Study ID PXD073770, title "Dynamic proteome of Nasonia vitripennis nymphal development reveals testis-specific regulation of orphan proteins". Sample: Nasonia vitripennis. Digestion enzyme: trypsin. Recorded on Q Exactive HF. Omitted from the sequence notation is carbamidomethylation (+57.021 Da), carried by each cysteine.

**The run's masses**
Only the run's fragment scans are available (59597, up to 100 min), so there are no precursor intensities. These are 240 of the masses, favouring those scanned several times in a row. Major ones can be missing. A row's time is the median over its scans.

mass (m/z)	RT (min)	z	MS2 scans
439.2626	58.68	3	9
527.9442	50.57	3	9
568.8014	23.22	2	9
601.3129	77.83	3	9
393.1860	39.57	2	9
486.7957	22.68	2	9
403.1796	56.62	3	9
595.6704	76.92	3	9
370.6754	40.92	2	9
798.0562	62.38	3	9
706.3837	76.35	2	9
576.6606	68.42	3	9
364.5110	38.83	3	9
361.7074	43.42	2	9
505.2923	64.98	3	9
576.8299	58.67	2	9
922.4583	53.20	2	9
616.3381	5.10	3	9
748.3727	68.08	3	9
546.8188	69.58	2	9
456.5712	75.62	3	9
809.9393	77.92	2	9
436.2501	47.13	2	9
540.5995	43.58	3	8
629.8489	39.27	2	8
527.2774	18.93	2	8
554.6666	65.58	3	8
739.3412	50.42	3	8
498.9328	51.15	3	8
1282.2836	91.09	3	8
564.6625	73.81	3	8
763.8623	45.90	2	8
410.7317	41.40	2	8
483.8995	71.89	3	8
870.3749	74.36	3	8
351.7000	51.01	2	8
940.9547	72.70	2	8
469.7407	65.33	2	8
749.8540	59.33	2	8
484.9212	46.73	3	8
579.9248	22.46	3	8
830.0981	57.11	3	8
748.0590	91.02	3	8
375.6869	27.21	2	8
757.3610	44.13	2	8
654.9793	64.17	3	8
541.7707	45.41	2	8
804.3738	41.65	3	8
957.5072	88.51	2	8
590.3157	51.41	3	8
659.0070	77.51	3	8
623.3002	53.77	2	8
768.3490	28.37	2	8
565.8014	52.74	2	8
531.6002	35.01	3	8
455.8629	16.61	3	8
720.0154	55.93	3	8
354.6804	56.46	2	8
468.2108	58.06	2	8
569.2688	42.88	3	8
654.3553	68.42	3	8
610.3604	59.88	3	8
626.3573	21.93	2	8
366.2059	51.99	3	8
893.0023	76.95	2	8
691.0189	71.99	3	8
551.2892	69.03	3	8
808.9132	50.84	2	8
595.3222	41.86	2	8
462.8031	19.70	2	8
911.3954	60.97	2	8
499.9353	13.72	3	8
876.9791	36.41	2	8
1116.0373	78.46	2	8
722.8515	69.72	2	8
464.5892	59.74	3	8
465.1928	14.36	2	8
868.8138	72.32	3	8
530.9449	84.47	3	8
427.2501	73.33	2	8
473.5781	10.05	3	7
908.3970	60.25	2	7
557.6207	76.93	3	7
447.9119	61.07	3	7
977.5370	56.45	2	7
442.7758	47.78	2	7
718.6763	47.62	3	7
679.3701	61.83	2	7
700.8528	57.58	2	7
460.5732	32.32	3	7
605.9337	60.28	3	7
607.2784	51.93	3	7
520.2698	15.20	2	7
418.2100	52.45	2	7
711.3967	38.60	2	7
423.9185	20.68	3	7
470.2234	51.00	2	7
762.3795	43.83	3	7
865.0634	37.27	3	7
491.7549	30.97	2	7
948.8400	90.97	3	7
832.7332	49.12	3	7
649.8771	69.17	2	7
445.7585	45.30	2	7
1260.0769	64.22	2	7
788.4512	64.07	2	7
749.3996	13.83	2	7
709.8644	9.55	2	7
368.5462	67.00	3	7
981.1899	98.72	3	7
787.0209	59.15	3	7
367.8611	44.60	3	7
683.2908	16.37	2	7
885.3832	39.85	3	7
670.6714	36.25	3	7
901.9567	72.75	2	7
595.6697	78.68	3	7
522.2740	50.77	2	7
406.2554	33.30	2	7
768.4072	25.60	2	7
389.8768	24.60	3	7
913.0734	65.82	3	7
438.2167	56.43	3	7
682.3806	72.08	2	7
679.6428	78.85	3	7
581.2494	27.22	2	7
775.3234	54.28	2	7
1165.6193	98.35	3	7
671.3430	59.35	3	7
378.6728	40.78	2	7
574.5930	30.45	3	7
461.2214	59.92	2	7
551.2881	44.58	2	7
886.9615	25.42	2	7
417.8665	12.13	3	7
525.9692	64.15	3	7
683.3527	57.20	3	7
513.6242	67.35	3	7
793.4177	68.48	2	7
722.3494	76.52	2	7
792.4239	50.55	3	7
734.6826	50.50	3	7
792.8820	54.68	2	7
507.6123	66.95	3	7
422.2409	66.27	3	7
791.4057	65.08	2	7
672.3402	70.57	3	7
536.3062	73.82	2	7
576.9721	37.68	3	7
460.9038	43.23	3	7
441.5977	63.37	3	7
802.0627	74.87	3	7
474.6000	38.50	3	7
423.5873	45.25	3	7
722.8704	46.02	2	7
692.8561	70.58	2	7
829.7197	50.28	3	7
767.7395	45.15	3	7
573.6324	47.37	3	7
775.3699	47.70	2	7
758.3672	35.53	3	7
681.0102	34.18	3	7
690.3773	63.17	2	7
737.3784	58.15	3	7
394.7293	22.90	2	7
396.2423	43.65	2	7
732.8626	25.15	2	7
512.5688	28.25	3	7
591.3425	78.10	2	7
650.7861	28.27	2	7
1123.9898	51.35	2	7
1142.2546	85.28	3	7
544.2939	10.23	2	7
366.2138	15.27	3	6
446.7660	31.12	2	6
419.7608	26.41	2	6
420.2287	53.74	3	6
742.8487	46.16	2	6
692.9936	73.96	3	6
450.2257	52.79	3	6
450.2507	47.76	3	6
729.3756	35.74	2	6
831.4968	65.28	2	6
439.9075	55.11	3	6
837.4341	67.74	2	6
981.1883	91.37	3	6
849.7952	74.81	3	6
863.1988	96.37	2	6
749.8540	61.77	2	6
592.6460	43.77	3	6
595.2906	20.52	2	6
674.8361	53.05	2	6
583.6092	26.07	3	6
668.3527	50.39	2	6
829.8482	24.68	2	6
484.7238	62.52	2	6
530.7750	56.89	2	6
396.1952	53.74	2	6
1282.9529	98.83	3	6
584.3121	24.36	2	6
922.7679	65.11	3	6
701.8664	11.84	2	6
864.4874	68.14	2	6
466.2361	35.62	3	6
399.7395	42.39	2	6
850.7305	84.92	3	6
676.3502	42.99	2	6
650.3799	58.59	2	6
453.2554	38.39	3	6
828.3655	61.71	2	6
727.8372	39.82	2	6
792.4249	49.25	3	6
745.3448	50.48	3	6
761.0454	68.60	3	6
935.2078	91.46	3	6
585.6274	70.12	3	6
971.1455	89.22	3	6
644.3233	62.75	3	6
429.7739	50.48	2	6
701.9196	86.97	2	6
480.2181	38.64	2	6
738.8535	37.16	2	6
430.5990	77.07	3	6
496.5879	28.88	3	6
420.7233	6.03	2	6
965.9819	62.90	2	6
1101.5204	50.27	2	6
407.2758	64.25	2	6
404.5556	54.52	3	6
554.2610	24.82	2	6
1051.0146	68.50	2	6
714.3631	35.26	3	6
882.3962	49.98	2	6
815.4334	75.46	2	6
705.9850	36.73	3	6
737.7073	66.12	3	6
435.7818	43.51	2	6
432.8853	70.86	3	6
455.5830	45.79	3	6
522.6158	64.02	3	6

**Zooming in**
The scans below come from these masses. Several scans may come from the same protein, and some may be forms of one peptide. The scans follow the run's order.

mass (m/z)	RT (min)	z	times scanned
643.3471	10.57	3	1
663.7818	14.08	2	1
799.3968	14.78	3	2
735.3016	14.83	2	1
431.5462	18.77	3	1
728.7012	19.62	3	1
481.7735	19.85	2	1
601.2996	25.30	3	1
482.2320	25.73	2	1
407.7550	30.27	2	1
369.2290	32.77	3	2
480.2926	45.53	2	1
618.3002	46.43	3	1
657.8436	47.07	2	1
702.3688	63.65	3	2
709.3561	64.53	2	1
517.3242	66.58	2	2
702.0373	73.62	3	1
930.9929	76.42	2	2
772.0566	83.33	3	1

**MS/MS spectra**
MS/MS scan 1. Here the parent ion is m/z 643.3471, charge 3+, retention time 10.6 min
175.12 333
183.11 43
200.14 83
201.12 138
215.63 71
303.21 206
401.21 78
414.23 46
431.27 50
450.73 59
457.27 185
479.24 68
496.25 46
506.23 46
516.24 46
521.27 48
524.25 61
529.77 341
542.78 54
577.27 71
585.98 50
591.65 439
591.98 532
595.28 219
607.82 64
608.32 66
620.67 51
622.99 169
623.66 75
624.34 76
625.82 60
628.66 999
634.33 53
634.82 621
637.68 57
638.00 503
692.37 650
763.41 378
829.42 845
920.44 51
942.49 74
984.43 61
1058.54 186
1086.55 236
Candidate peptides: not identified
Part of the spectrum fits: EVTGHAPYEKR, charge 2, m/z 643.83; its peaks: 175.12 = y1, 303.21 = y2, 524.25 = b5, 595.28 = b6, 692.37 = y5, 763.41 = y6, 1058.54 = y9

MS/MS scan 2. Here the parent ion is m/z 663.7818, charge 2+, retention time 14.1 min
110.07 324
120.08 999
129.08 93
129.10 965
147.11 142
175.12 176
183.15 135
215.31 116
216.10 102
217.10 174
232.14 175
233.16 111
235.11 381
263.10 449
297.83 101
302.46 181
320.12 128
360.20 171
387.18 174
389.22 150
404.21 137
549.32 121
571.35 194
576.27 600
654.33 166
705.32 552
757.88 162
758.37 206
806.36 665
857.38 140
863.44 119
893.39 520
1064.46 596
Candidate peptides:
1) FDGNSTESEQGR (confidence 99%)
Fragment annotation: 175.12 = y1, 232.14 = y2, 360.20 = y3, 576.27 = y5, 705.32 = y6, 806.36 = y7, 893.39 = y8, 1064.46 = y10, 263.10 = b2, 320.12 = b3, 235.11 = a2, 120.08 = imm F

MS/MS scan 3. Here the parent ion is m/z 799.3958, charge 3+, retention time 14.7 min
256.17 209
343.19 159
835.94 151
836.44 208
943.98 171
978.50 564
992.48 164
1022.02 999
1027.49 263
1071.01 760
Candidate peptides: no peptide assigned

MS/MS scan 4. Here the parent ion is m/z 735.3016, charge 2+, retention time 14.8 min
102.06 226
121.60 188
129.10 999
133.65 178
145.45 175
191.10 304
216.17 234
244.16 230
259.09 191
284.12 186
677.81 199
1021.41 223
Candidate peptides:
1) KEEM[+15.9949]EEASAEETA (confidence 60%)
Fragment annotation: 191.10 = y2, 1021.41 = b9, 102.06 = imm E

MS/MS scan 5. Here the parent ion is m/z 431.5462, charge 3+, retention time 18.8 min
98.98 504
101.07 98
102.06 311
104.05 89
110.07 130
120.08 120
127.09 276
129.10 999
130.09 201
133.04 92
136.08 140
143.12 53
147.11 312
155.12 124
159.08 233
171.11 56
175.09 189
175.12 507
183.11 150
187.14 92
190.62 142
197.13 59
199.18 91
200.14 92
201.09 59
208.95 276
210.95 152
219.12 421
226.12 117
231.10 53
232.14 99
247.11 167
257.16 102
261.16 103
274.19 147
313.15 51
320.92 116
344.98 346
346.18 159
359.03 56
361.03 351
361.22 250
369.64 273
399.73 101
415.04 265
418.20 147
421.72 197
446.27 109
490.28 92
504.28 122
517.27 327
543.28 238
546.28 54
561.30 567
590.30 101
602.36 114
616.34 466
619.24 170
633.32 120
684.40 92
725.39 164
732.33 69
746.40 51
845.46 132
Candidate peptides:
1) NSKECLEASVR (confidence 99%)
Fragment annotation: 175.12 = y1, 274.19 = y2, 361.22 = y3, 561.30 = y5, 546.28 = y9²⁺, 732.33 = b6, 257.16 = y2-NH3, 543.28 = y5-H2O, 313.15 = b3-NH3, 102.06 = imm E, 133.04 = imm C(cam)
Likely interfering peptide: M[+15.9949]VVVGEGR, charge 2, m/z 431.73; its peaks: 232.14 = y2, 247.11 = b2, 346.18 = b3, 418.20 = y4, 517.27 = y5, 616.34 = y6

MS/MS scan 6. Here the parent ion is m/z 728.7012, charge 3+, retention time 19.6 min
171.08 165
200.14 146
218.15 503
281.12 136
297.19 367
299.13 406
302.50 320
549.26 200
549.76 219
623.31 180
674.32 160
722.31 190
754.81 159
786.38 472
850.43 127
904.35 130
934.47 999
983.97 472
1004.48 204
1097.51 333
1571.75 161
Candidate peptides:
1) AGSTPAKPVNQEWSNRQDAK (confidence 90%)
Fragment annotation: 218.15 = y2, 1004.48 = y8, 1571.75 = y13, 786.38 = y13²⁺, 850.43 = y14²⁺, 934.47 = y16²⁺, 983.97 = b18²⁺, 200.14 = y2-H2O, 299.13 = b4-H2O, 297.19 = int(PAK)

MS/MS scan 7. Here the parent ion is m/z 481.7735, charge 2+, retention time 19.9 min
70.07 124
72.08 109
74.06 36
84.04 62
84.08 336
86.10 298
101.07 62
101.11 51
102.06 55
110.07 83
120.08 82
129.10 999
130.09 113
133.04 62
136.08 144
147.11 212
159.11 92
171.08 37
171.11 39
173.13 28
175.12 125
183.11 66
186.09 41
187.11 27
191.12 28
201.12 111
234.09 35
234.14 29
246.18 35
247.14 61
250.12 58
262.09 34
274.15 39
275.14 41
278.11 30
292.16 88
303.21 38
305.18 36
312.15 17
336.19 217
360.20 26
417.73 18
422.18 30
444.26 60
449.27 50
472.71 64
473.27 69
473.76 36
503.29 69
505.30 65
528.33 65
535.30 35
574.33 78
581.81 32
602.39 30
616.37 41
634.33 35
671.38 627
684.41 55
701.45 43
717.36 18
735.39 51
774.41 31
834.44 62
Candidate peptides:
1) KYPTLANR (confidence 75%)
Fragment annotation: 175.12 = y1, 360.20 = y3, 574.33 = y5, 671.38 = y6, 336.19 = y6²⁺, 834.44 = y7, 417.73 = y7²⁺, 292.16 = b2, 274.15 = b2-H2O, 275.14 = b2-NH3, 101.11 = a1, 473.27 = prec-NH3²⁺, 70.07 = imm P, 74.06 = imm T, 84.08 = imm K-NH3, 86.10 = imm L/I, 136.08 = imm Y

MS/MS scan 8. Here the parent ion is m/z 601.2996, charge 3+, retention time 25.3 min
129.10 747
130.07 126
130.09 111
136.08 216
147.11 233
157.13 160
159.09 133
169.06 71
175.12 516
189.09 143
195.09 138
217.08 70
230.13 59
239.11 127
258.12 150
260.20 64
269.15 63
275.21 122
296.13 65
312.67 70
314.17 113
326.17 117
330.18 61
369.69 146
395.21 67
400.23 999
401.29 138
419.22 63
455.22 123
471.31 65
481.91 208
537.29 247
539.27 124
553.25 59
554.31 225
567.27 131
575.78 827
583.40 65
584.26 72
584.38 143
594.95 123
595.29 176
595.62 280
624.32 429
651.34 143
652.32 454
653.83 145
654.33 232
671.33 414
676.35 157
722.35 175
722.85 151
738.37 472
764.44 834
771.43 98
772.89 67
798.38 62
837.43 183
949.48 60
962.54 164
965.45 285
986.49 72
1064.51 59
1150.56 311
Candidate peptides:
1) WATHGVPSEVNSHPQR (confidence 90%)
Fragment annotation: 175.12 = y1, 400.23 = y3, 537.29 = y4, 269.15 = y4²⁺, 624.32 = y5, 312.67 = y5²⁺, 738.37 = y6, 369.69 = y6²⁺, 837.43 = y7, 419.22 = y7²⁺, 1150.56 = y10, 575.78 = y10²⁺, 653.83 = y12²⁺, 722.35 = y13²⁺, 481.91 = y13³⁺, 772.89 = y14²⁺, 539.27 = y15³⁺, 258.12 = b2, 553.25 = b5, 652.32 = b6, 965.45 = b9, 1064.51 = b10, 567.27 = y10-NH3²⁺, 230.13 = a2, 595.29 = prec-H2O³⁺, 595.62 = prec-NH3³⁺, 189.09 = int(SE-CO), 195.09 = int(HG), 217.08 = int(SE), 239.11 = int(TH), 395.21 = int(THGV), 159.09 = imm W, 654.33 = y12²⁺+i

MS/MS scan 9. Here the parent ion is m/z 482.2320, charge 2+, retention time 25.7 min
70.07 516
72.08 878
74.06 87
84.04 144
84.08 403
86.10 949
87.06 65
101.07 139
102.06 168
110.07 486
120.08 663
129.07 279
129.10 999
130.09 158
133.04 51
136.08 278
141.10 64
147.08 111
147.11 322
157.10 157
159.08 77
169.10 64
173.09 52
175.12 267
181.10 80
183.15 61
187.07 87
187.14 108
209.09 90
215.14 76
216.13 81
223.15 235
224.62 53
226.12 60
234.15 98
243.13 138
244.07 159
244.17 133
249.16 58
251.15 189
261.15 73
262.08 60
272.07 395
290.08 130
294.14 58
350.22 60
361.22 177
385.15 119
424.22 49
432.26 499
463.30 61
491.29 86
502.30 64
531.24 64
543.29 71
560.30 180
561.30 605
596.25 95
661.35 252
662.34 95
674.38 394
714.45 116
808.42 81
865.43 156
Relative to scan 5, the neutral mass is about 329.17 Da lighter. The peaks in common include scan 5's y1, y3 and y5.
Candidate peptides:
1) ECLEASVR (confidence 99%)
Fragment annotation: 175.12 = y1, 361.22 = y3, 432.26 = y4, 561.30 = y5, 674.38 = y6, 290.08 = b2, 543.29 = y5-H2O, 272.07 = b2-H2O, 385.15 = b3-H2O, 102.06 = a1, 262.08 = a2, 72.08 = imm V, 84.04 = imm E-H2O, 86.10 = imm L/I, 133.04 = imm C(cam)

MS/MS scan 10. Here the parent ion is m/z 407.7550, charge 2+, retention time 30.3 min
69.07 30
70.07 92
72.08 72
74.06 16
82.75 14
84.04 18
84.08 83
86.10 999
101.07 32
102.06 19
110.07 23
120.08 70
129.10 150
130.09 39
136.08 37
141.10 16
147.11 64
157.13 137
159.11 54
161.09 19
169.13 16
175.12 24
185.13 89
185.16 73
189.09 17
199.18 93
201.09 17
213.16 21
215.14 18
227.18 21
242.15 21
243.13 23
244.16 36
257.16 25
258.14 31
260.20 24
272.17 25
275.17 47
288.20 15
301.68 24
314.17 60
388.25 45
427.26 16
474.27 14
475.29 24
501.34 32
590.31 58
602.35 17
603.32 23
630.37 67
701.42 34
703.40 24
Candidate peptides:
1) IAEIIQK (confidence 99%)
Fragment annotation: 147.11 = y1, 275.17 = y2, 388.25 = y3, 501.34 = y4, 630.37 = y5, 701.42 = y6, 185.13 = b2, 314.17 = b3, 427.26 = b4, 129.10 = y1-H2O, 130.09 = y1-NH3, 257.16 = y2-H2O, 258.14 = y2-NH3, 157.13 = a2, 199.18 = int(II-CO), 201.09 = int(AE), 215.14 = int(EI-CO), 227.18 = int(II), 242.15 = int(IQ), 243.13 = int(EI), 84.04 = imm E-H2O, 84.08 = imm K-NH3, 86.10 = imm L/I, 101.07 = imm Q, 102.06 = imm E

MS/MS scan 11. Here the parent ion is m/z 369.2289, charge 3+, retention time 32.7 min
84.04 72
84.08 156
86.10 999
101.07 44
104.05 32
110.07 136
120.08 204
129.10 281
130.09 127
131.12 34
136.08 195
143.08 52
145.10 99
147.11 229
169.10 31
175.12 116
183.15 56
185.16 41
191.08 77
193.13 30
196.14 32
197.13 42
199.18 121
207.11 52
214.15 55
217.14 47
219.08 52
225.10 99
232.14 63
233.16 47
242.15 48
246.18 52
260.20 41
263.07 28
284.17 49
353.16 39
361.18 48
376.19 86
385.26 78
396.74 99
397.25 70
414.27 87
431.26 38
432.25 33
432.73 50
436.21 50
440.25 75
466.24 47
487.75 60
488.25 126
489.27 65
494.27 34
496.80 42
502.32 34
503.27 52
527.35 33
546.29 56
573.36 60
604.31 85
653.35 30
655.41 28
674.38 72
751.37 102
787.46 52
Candidate peptides:
1) LLSHQLPAVK (confidence 99%)
Fragment annotation: 147.11 = y1, 246.18 = y2, 414.27 = y4, 527.35 = y5, 655.41 = y6, 396.74 = y7²⁺, 440.25 = y8²⁺, 129.10 = y1-H2O, 130.09 = y1-NH3, 397.25 = y4-NH3, 199.18 = a2, 353.16 = int(SHQ), 466.24 = int(LSHQ), 84.04 = imm Q-NH3, 84.08 = imm K-NH3, 86.10 = imm L/I, 101.07 = imm Q, 110.07 = imm H

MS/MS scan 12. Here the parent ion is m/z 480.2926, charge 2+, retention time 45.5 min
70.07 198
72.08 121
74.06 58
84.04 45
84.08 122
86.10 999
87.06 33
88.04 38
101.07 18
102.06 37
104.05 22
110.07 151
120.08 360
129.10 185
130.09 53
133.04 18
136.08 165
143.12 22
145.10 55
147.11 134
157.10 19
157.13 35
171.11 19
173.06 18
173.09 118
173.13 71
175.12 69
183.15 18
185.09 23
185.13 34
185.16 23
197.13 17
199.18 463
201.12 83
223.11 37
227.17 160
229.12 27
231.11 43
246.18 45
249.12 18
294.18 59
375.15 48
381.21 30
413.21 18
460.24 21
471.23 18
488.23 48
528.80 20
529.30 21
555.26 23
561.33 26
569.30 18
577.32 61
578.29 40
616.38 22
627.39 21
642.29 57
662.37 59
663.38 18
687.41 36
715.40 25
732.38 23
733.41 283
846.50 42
Candidate peptides:
1) LLATSDIVK (confidence 99%)
Fragment annotation: 147.11 = y1, 246.18 = y2, 662.37 = y6, 733.41 = y7, 846.50 = y8, 227.17 = b2, 129.10 = y1-H2O, 130.09 = y1-NH3, 199.18 = a2, 145.10 = int(AT-CO), 157.13 = int(LA-CO), 173.09 = int(AT), 185.13 = int(LA), 201.12 = int(DI-CO), 229.12 = int(DI), 375.15 = int(ATSD), 72.08 = imm V, 74.06 = imm T, 84.08 = imm K-NH3, 86.10 = imm L/I, 88.04 = imm D

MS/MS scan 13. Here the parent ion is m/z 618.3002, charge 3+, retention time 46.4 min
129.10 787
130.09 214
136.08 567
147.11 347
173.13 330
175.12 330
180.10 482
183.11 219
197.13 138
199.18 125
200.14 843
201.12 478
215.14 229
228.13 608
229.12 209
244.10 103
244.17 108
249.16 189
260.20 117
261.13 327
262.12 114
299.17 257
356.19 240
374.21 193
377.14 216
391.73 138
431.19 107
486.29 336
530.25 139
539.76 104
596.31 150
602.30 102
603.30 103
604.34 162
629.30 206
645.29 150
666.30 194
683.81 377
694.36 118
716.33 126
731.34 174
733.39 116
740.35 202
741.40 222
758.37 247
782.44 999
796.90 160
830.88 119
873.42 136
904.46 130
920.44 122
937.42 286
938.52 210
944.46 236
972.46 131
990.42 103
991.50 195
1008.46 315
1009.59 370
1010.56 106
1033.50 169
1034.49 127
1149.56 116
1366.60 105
Candidate peptides:
1) LM[+15.9949]LIGCGTSYHSAVATR (confidence 90%)
Fragment annotation: 175.12 = y1, 604.34 = y6, 741.40 = y7, 904.46 = y8, 991.50 = y9, 1149.56 = y11, 1366.60 = y13, 683.81 = y13²⁺, 740.35 = y14²⁺, 796.90 = y15²⁺, 261.13 = b2, 374.21 = b3, 731.34 = y14-H2O²⁺, 197.13 = b2-CH4SO, 136.08 = imm Y

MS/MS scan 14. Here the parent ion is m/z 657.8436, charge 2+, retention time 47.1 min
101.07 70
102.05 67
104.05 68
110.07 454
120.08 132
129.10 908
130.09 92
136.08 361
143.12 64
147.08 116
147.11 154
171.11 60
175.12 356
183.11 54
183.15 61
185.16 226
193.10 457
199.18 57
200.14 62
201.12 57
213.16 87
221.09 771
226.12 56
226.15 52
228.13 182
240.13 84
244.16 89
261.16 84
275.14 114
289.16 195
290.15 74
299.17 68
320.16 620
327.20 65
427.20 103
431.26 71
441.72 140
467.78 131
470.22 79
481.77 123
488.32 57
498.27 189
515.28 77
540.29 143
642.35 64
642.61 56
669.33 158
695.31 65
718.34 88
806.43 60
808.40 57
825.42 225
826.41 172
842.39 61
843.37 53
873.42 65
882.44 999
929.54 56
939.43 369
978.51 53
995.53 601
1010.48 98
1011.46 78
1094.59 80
Candidate peptides:
1) GYVLGGVELHDR (confidence 99%)
Fragment annotation: 175.12 = y1, 290.15 = y2, 427.20 = y3, 540.29 = y4, 669.33 = y5, 825.42 = y7, 882.44 = y8, 441.72 = y8²⁺, 995.53 = y9, 498.27 = y9²⁺, 1094.59 = y10, 221.09 = b2, 320.16 = b3, 808.40 = y7-NH3, 193.10 = a2, 143.12 = int(LG-CO), 171.11 = int(LG), 185.16 = int(VL-CO), 213.16 = int(VL), 228.13 = int(LGG), 327.20 = int(VLGG), 102.05 = imm E, 110.07 = imm H, 136.08 = imm Y

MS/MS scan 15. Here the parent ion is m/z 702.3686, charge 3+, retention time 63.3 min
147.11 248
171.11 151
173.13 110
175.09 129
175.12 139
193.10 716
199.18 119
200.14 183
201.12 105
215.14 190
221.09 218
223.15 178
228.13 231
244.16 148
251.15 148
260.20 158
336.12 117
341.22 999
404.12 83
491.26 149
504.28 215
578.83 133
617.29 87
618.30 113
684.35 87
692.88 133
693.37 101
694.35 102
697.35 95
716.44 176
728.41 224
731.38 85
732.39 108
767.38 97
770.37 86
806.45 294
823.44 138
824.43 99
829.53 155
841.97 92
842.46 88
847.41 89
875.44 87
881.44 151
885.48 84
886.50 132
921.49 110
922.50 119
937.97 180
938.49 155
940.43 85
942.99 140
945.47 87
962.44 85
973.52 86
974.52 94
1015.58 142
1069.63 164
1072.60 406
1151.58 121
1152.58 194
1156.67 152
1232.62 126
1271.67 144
Candidate peptides:
1) GYDSAGVALDSPDGKDIAIIK (confidence 90%)
Fragment annotation: 147.11 = y1, 260.20 = y2, 1069.63 = y10, 1156.67 = y11, 578.83 = y11²⁺, 1271.67 = y12, 692.88 = y13²⁺, 728.41 = y14²⁺, 806.45 = y16²⁺, 841.97 = y17²⁺, 885.48 = y18²⁺, 942.99 = y19²⁺, 221.09 = b2, 336.12 = b3, 193.10 = a2, 228.13 = int(AGV)
Likely interfering peptide: GLCGGEIVIYPPK, charge 2, m/z 701.87; its peaks: 171.11 = b2, 244.16 = y2, 341.22 = y3, 504.28 = y4, 716.44 = y6, 1015.58 = y9, 1072.60 = y10, 1232.62 = y11

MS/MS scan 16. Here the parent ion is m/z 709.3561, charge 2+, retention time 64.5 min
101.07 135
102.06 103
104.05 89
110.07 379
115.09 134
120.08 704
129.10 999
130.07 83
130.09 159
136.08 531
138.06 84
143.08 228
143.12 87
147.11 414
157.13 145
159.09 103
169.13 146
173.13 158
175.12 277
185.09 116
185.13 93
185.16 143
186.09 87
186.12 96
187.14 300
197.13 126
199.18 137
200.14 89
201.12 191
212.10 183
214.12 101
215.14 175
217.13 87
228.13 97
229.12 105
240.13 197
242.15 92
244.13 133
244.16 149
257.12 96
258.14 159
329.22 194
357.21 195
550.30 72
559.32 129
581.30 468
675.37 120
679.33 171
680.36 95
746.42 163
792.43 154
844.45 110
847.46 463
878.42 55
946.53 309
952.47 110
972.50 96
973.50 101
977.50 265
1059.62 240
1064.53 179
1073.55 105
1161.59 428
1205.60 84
Candidate peptides:
1) AANPSGQLEDFIR (confidence 99%)
Fragment annotation: 175.12 = y1, 550.30 = y4, 679.33 = y5, 792.43 = y6, 977.50 = y8, 1064.53 = y9, 1161.59 = y10, 581.30 = y10²⁺, 143.08 = b2, 257.12 = b3, 115.09 = a2, 101.07 = imm Q, 102.06 = imm E, 120.08 = imm F
Likely interfering peptide: LSGVLVTAAASTVAR, charge 2, m/z 708.42; its peaks: 201.12 = b2, 258.14 = b3, 357.21 = b4, 746.42 = y8, 847.46 = y9, 946.53 = y10, 1059.62 = y11

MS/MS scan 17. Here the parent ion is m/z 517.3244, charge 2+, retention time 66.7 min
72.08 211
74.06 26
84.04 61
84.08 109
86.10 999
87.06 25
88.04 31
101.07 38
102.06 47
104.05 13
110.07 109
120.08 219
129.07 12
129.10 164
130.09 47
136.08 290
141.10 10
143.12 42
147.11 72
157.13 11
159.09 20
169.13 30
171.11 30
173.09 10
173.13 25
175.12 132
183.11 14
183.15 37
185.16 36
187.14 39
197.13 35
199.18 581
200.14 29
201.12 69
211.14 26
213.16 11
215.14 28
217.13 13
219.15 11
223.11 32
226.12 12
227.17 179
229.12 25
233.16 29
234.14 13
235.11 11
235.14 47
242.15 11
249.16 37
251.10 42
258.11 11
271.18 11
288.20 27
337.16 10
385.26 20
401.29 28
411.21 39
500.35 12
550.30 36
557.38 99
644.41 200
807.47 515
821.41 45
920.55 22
Candidate peptides:
1) LIYSGVLLR (confidence 99%)
Fragment annotation: 175.12 = y1, 288.20 = y2, 401.29 = y3, 500.35 = y4, 557.38 = y5, 644.41 = y6, 807.47 = y7, 920.55 = y8, 227.17 = b2, 271.18 = y2-NH3, 199.18 = a2, 185.16 = int(VL-CO), 213.16 = int(VL), 223.11 = int(YS-CO), 251.10 = int(YS), 72.08 = imm V, 86.10 = imm L/I, 136.08 = imm Y

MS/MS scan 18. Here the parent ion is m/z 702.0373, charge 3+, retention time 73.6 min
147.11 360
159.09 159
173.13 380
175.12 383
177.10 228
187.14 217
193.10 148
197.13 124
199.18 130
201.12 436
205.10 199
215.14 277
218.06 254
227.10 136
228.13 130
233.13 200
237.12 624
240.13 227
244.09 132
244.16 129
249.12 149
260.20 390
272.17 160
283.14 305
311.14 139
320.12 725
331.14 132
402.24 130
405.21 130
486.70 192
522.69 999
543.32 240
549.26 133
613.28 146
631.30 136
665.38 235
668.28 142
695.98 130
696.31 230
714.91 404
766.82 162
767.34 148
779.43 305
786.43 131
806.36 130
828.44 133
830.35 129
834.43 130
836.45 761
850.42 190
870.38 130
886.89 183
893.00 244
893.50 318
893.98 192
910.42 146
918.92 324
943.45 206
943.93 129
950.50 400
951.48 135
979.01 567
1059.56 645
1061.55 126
Candidate peptides:
1) FGDLNEVQAREEILTEIK (confidence 99%)
Fragment annotation: 147.11 = y1, 260.20 = y2, 665.38 = y11²⁺, 714.91 = y12²⁺, 779.43 = y13²⁺, 836.45 = y14²⁺, 893.00 = y15²⁺, 950.50 = y16²⁺, 979.01 = y17²⁺, 205.10 = b2, 320.12 = b3, 177.10 = a2, 893.50 = y15²⁺+i

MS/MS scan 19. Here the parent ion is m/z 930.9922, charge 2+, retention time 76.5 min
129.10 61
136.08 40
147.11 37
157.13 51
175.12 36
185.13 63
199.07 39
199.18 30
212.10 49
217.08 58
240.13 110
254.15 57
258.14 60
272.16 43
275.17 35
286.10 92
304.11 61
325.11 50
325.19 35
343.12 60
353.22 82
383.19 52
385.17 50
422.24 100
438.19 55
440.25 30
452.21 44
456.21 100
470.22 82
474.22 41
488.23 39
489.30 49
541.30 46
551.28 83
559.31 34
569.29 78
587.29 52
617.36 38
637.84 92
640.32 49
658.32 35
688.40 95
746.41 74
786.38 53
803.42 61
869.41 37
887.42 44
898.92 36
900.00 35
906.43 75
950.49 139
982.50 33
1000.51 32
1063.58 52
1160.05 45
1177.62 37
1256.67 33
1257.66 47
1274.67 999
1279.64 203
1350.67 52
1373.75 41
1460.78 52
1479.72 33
Candidate peptides:
1) ALSESVPNIFDAQTIQK (confidence 99%)
Fragment annotation: 147.11 = y1, 275.17 = y2, 489.30 = y4, 617.36 = y5, 688.40 = y6, 803.42 = y7, 950.49 = y8, 1063.58 = y9, 1177.62 = y10, 1274.67 = y11, 637.84 = y11²⁺, 1373.75 = y12, 1460.78 = y13, 185.13 = b2, 272.16 = b3, 488.23 = b5, 129.10 = y1-H2O, 258.14 = y2-NH3, 1256.67 = y11-H2O, 1257.66 = y11-NH3, 254.15 = b3-H2O, 383.19 = b4-H2O, 470.22 = b5-H2O, 569.29 = b6-H2O, 157.13 = a2, 199.07 = int(SE-H2O), 212.10 = int(PN), 217.08 = int(SE), 286.10 = int(SES-H2O), 304.11 = int(SES), 325.19 = int(PNI), 658.32 = int(PNIFDA)

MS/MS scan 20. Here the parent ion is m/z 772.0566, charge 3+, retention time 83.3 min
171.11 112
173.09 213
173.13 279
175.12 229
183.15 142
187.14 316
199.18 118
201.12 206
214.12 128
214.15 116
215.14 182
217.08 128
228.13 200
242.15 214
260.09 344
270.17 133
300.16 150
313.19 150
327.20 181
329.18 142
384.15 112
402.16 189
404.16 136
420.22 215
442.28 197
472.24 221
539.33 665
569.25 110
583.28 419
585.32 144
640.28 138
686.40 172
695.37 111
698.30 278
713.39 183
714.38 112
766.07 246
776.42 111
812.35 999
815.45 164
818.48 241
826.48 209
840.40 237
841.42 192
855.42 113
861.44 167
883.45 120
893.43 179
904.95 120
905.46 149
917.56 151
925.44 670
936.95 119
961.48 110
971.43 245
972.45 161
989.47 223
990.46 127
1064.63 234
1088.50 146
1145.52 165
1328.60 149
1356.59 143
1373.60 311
Candidate peptides:
1) TALDAIQILGGNGYINDYSTGR picked at isotope +2 (confidence 98%)
Fragment annotation: 175.12 = y1, 420.22 = y4, 583.28 = y5, 698.30 = y6, 812.35 = y7, 925.44 = y8, 1088.50 = y9, 1145.52 = y10, 1373.60 = y13, 173.09 = b2, 472.24 = b5, 585.32 = b6, 713.39 = b7, 1356.59 = y13-NH3, 855.42 = y16-H2O²⁺, 695.37 = b7-H2O, 228.13 = int(LGG), 300.16 = int(ALD), 313.19 = int(AIQ)

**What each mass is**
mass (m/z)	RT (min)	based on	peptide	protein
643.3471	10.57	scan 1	unlabelled	-
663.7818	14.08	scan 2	FDGNSTESEQGR	C3H1-type domain-containing protein (A0A7M7Q8E1)
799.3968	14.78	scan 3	unlabelled	-
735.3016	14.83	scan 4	KEEM[+15.9949]EEASAEETA (uncertain)	COP9 signalosome complex subunit 5 (A0A7M7PZ86), if the peptide is right
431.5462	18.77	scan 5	NSKECLEASVR	26S proteasome non-ATPase regulatory subunit 5 (A0A7M7G656)
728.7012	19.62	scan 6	AGSTPAKPVNQEWSNRQDAK	C3H1-type domain-containing protein (A0A7M7Q8E1)
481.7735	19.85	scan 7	KYPTLANR (uncertain)	dynamin GTPase (A0A7M7QNC8), if the peptide is right
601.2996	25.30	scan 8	WATHGVPSEVNSHPQR	glutamine--fructose-6-phosphate transaminase (isomerizing) (A0A7M7IND0)
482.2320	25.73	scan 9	ECLEASVR	26S proteasome non-ATPase regulatory subunit 5 (A0A7M7G656)
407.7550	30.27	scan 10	IAEIIQK	26S proteasome non-ATPase regulatory subunit 5 (A0A7M7G656)
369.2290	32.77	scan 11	LLSHQLPAVK	26S proteasome non-ATPase regulatory subunit 5 (A0A7M7G656)
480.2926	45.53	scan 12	LLATSDIVK	26S proteasome non-ATPase regulatory subunit 5 (A0A7M7G656)
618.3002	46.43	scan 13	LM[+15.9949]LIGCGTSYHSAVATR	glutamine--fructose-6-phosphate transaminase (isomerizing) (A0A7M7IND0)
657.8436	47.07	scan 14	GYVLGGVELHDR	COP9 signalosome complex subunit 5 (A0A7M7PZ86)
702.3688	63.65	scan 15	GYDSAGVALDSPDGKDIAIIK	glutamine--fructose-6-phosphate transaminase (isomerizing) (A0A7M7IND0)
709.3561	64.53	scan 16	AANPSGQLEDFIR	Rab3 GTPase-activating protein catalytic subunit (A0A7M7GB59)
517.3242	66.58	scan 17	LIYSGVLLR	26S proteasome non-ATPase regulatory subunit 5 (A0A7M7G656)
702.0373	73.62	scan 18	FGDLNEVQAREEILTEIK	26S proteasome non-ATPase regulatory subunit 5 (A0A7M7G656)
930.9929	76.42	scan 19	ALSESVPNIFDAQTIQK	26S proteasome non-ATPase regulatory subunit 5 (A0A7M7G656)
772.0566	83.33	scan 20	TALDAIQILGGNGYINDYSTGR picked at isotope +2	Isovaleryl-CoA dehydrogenase, mitochondrial (A0A7M7GC17)

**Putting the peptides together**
- Scans 2 and 6: 2 peptides of C3H1-type domain-containing protein (A0A7M7Q8E1). These scans cover residues 178-209 of its 548 residues.
- Scans 5, 9, 10, 11, 12, 17, 18 and 19: 8 peptides of 26S proteasome non-ATPase regulatory subunit 5 (100121384, A0A7M7G656). These scans cover residues 12-29, 94-103, 164-172, 177-185, 198-208, 348-354 and 464-480 of its 504 residues.
- Scans 8, 13 and 15: 3 peptides of glutamine--fructose-6-phosphate transaminase (isomerizing) (100122547, A0A7M7IND0). These scans cover residues 34-54, 89-104 and 380-396 of its 692 residues.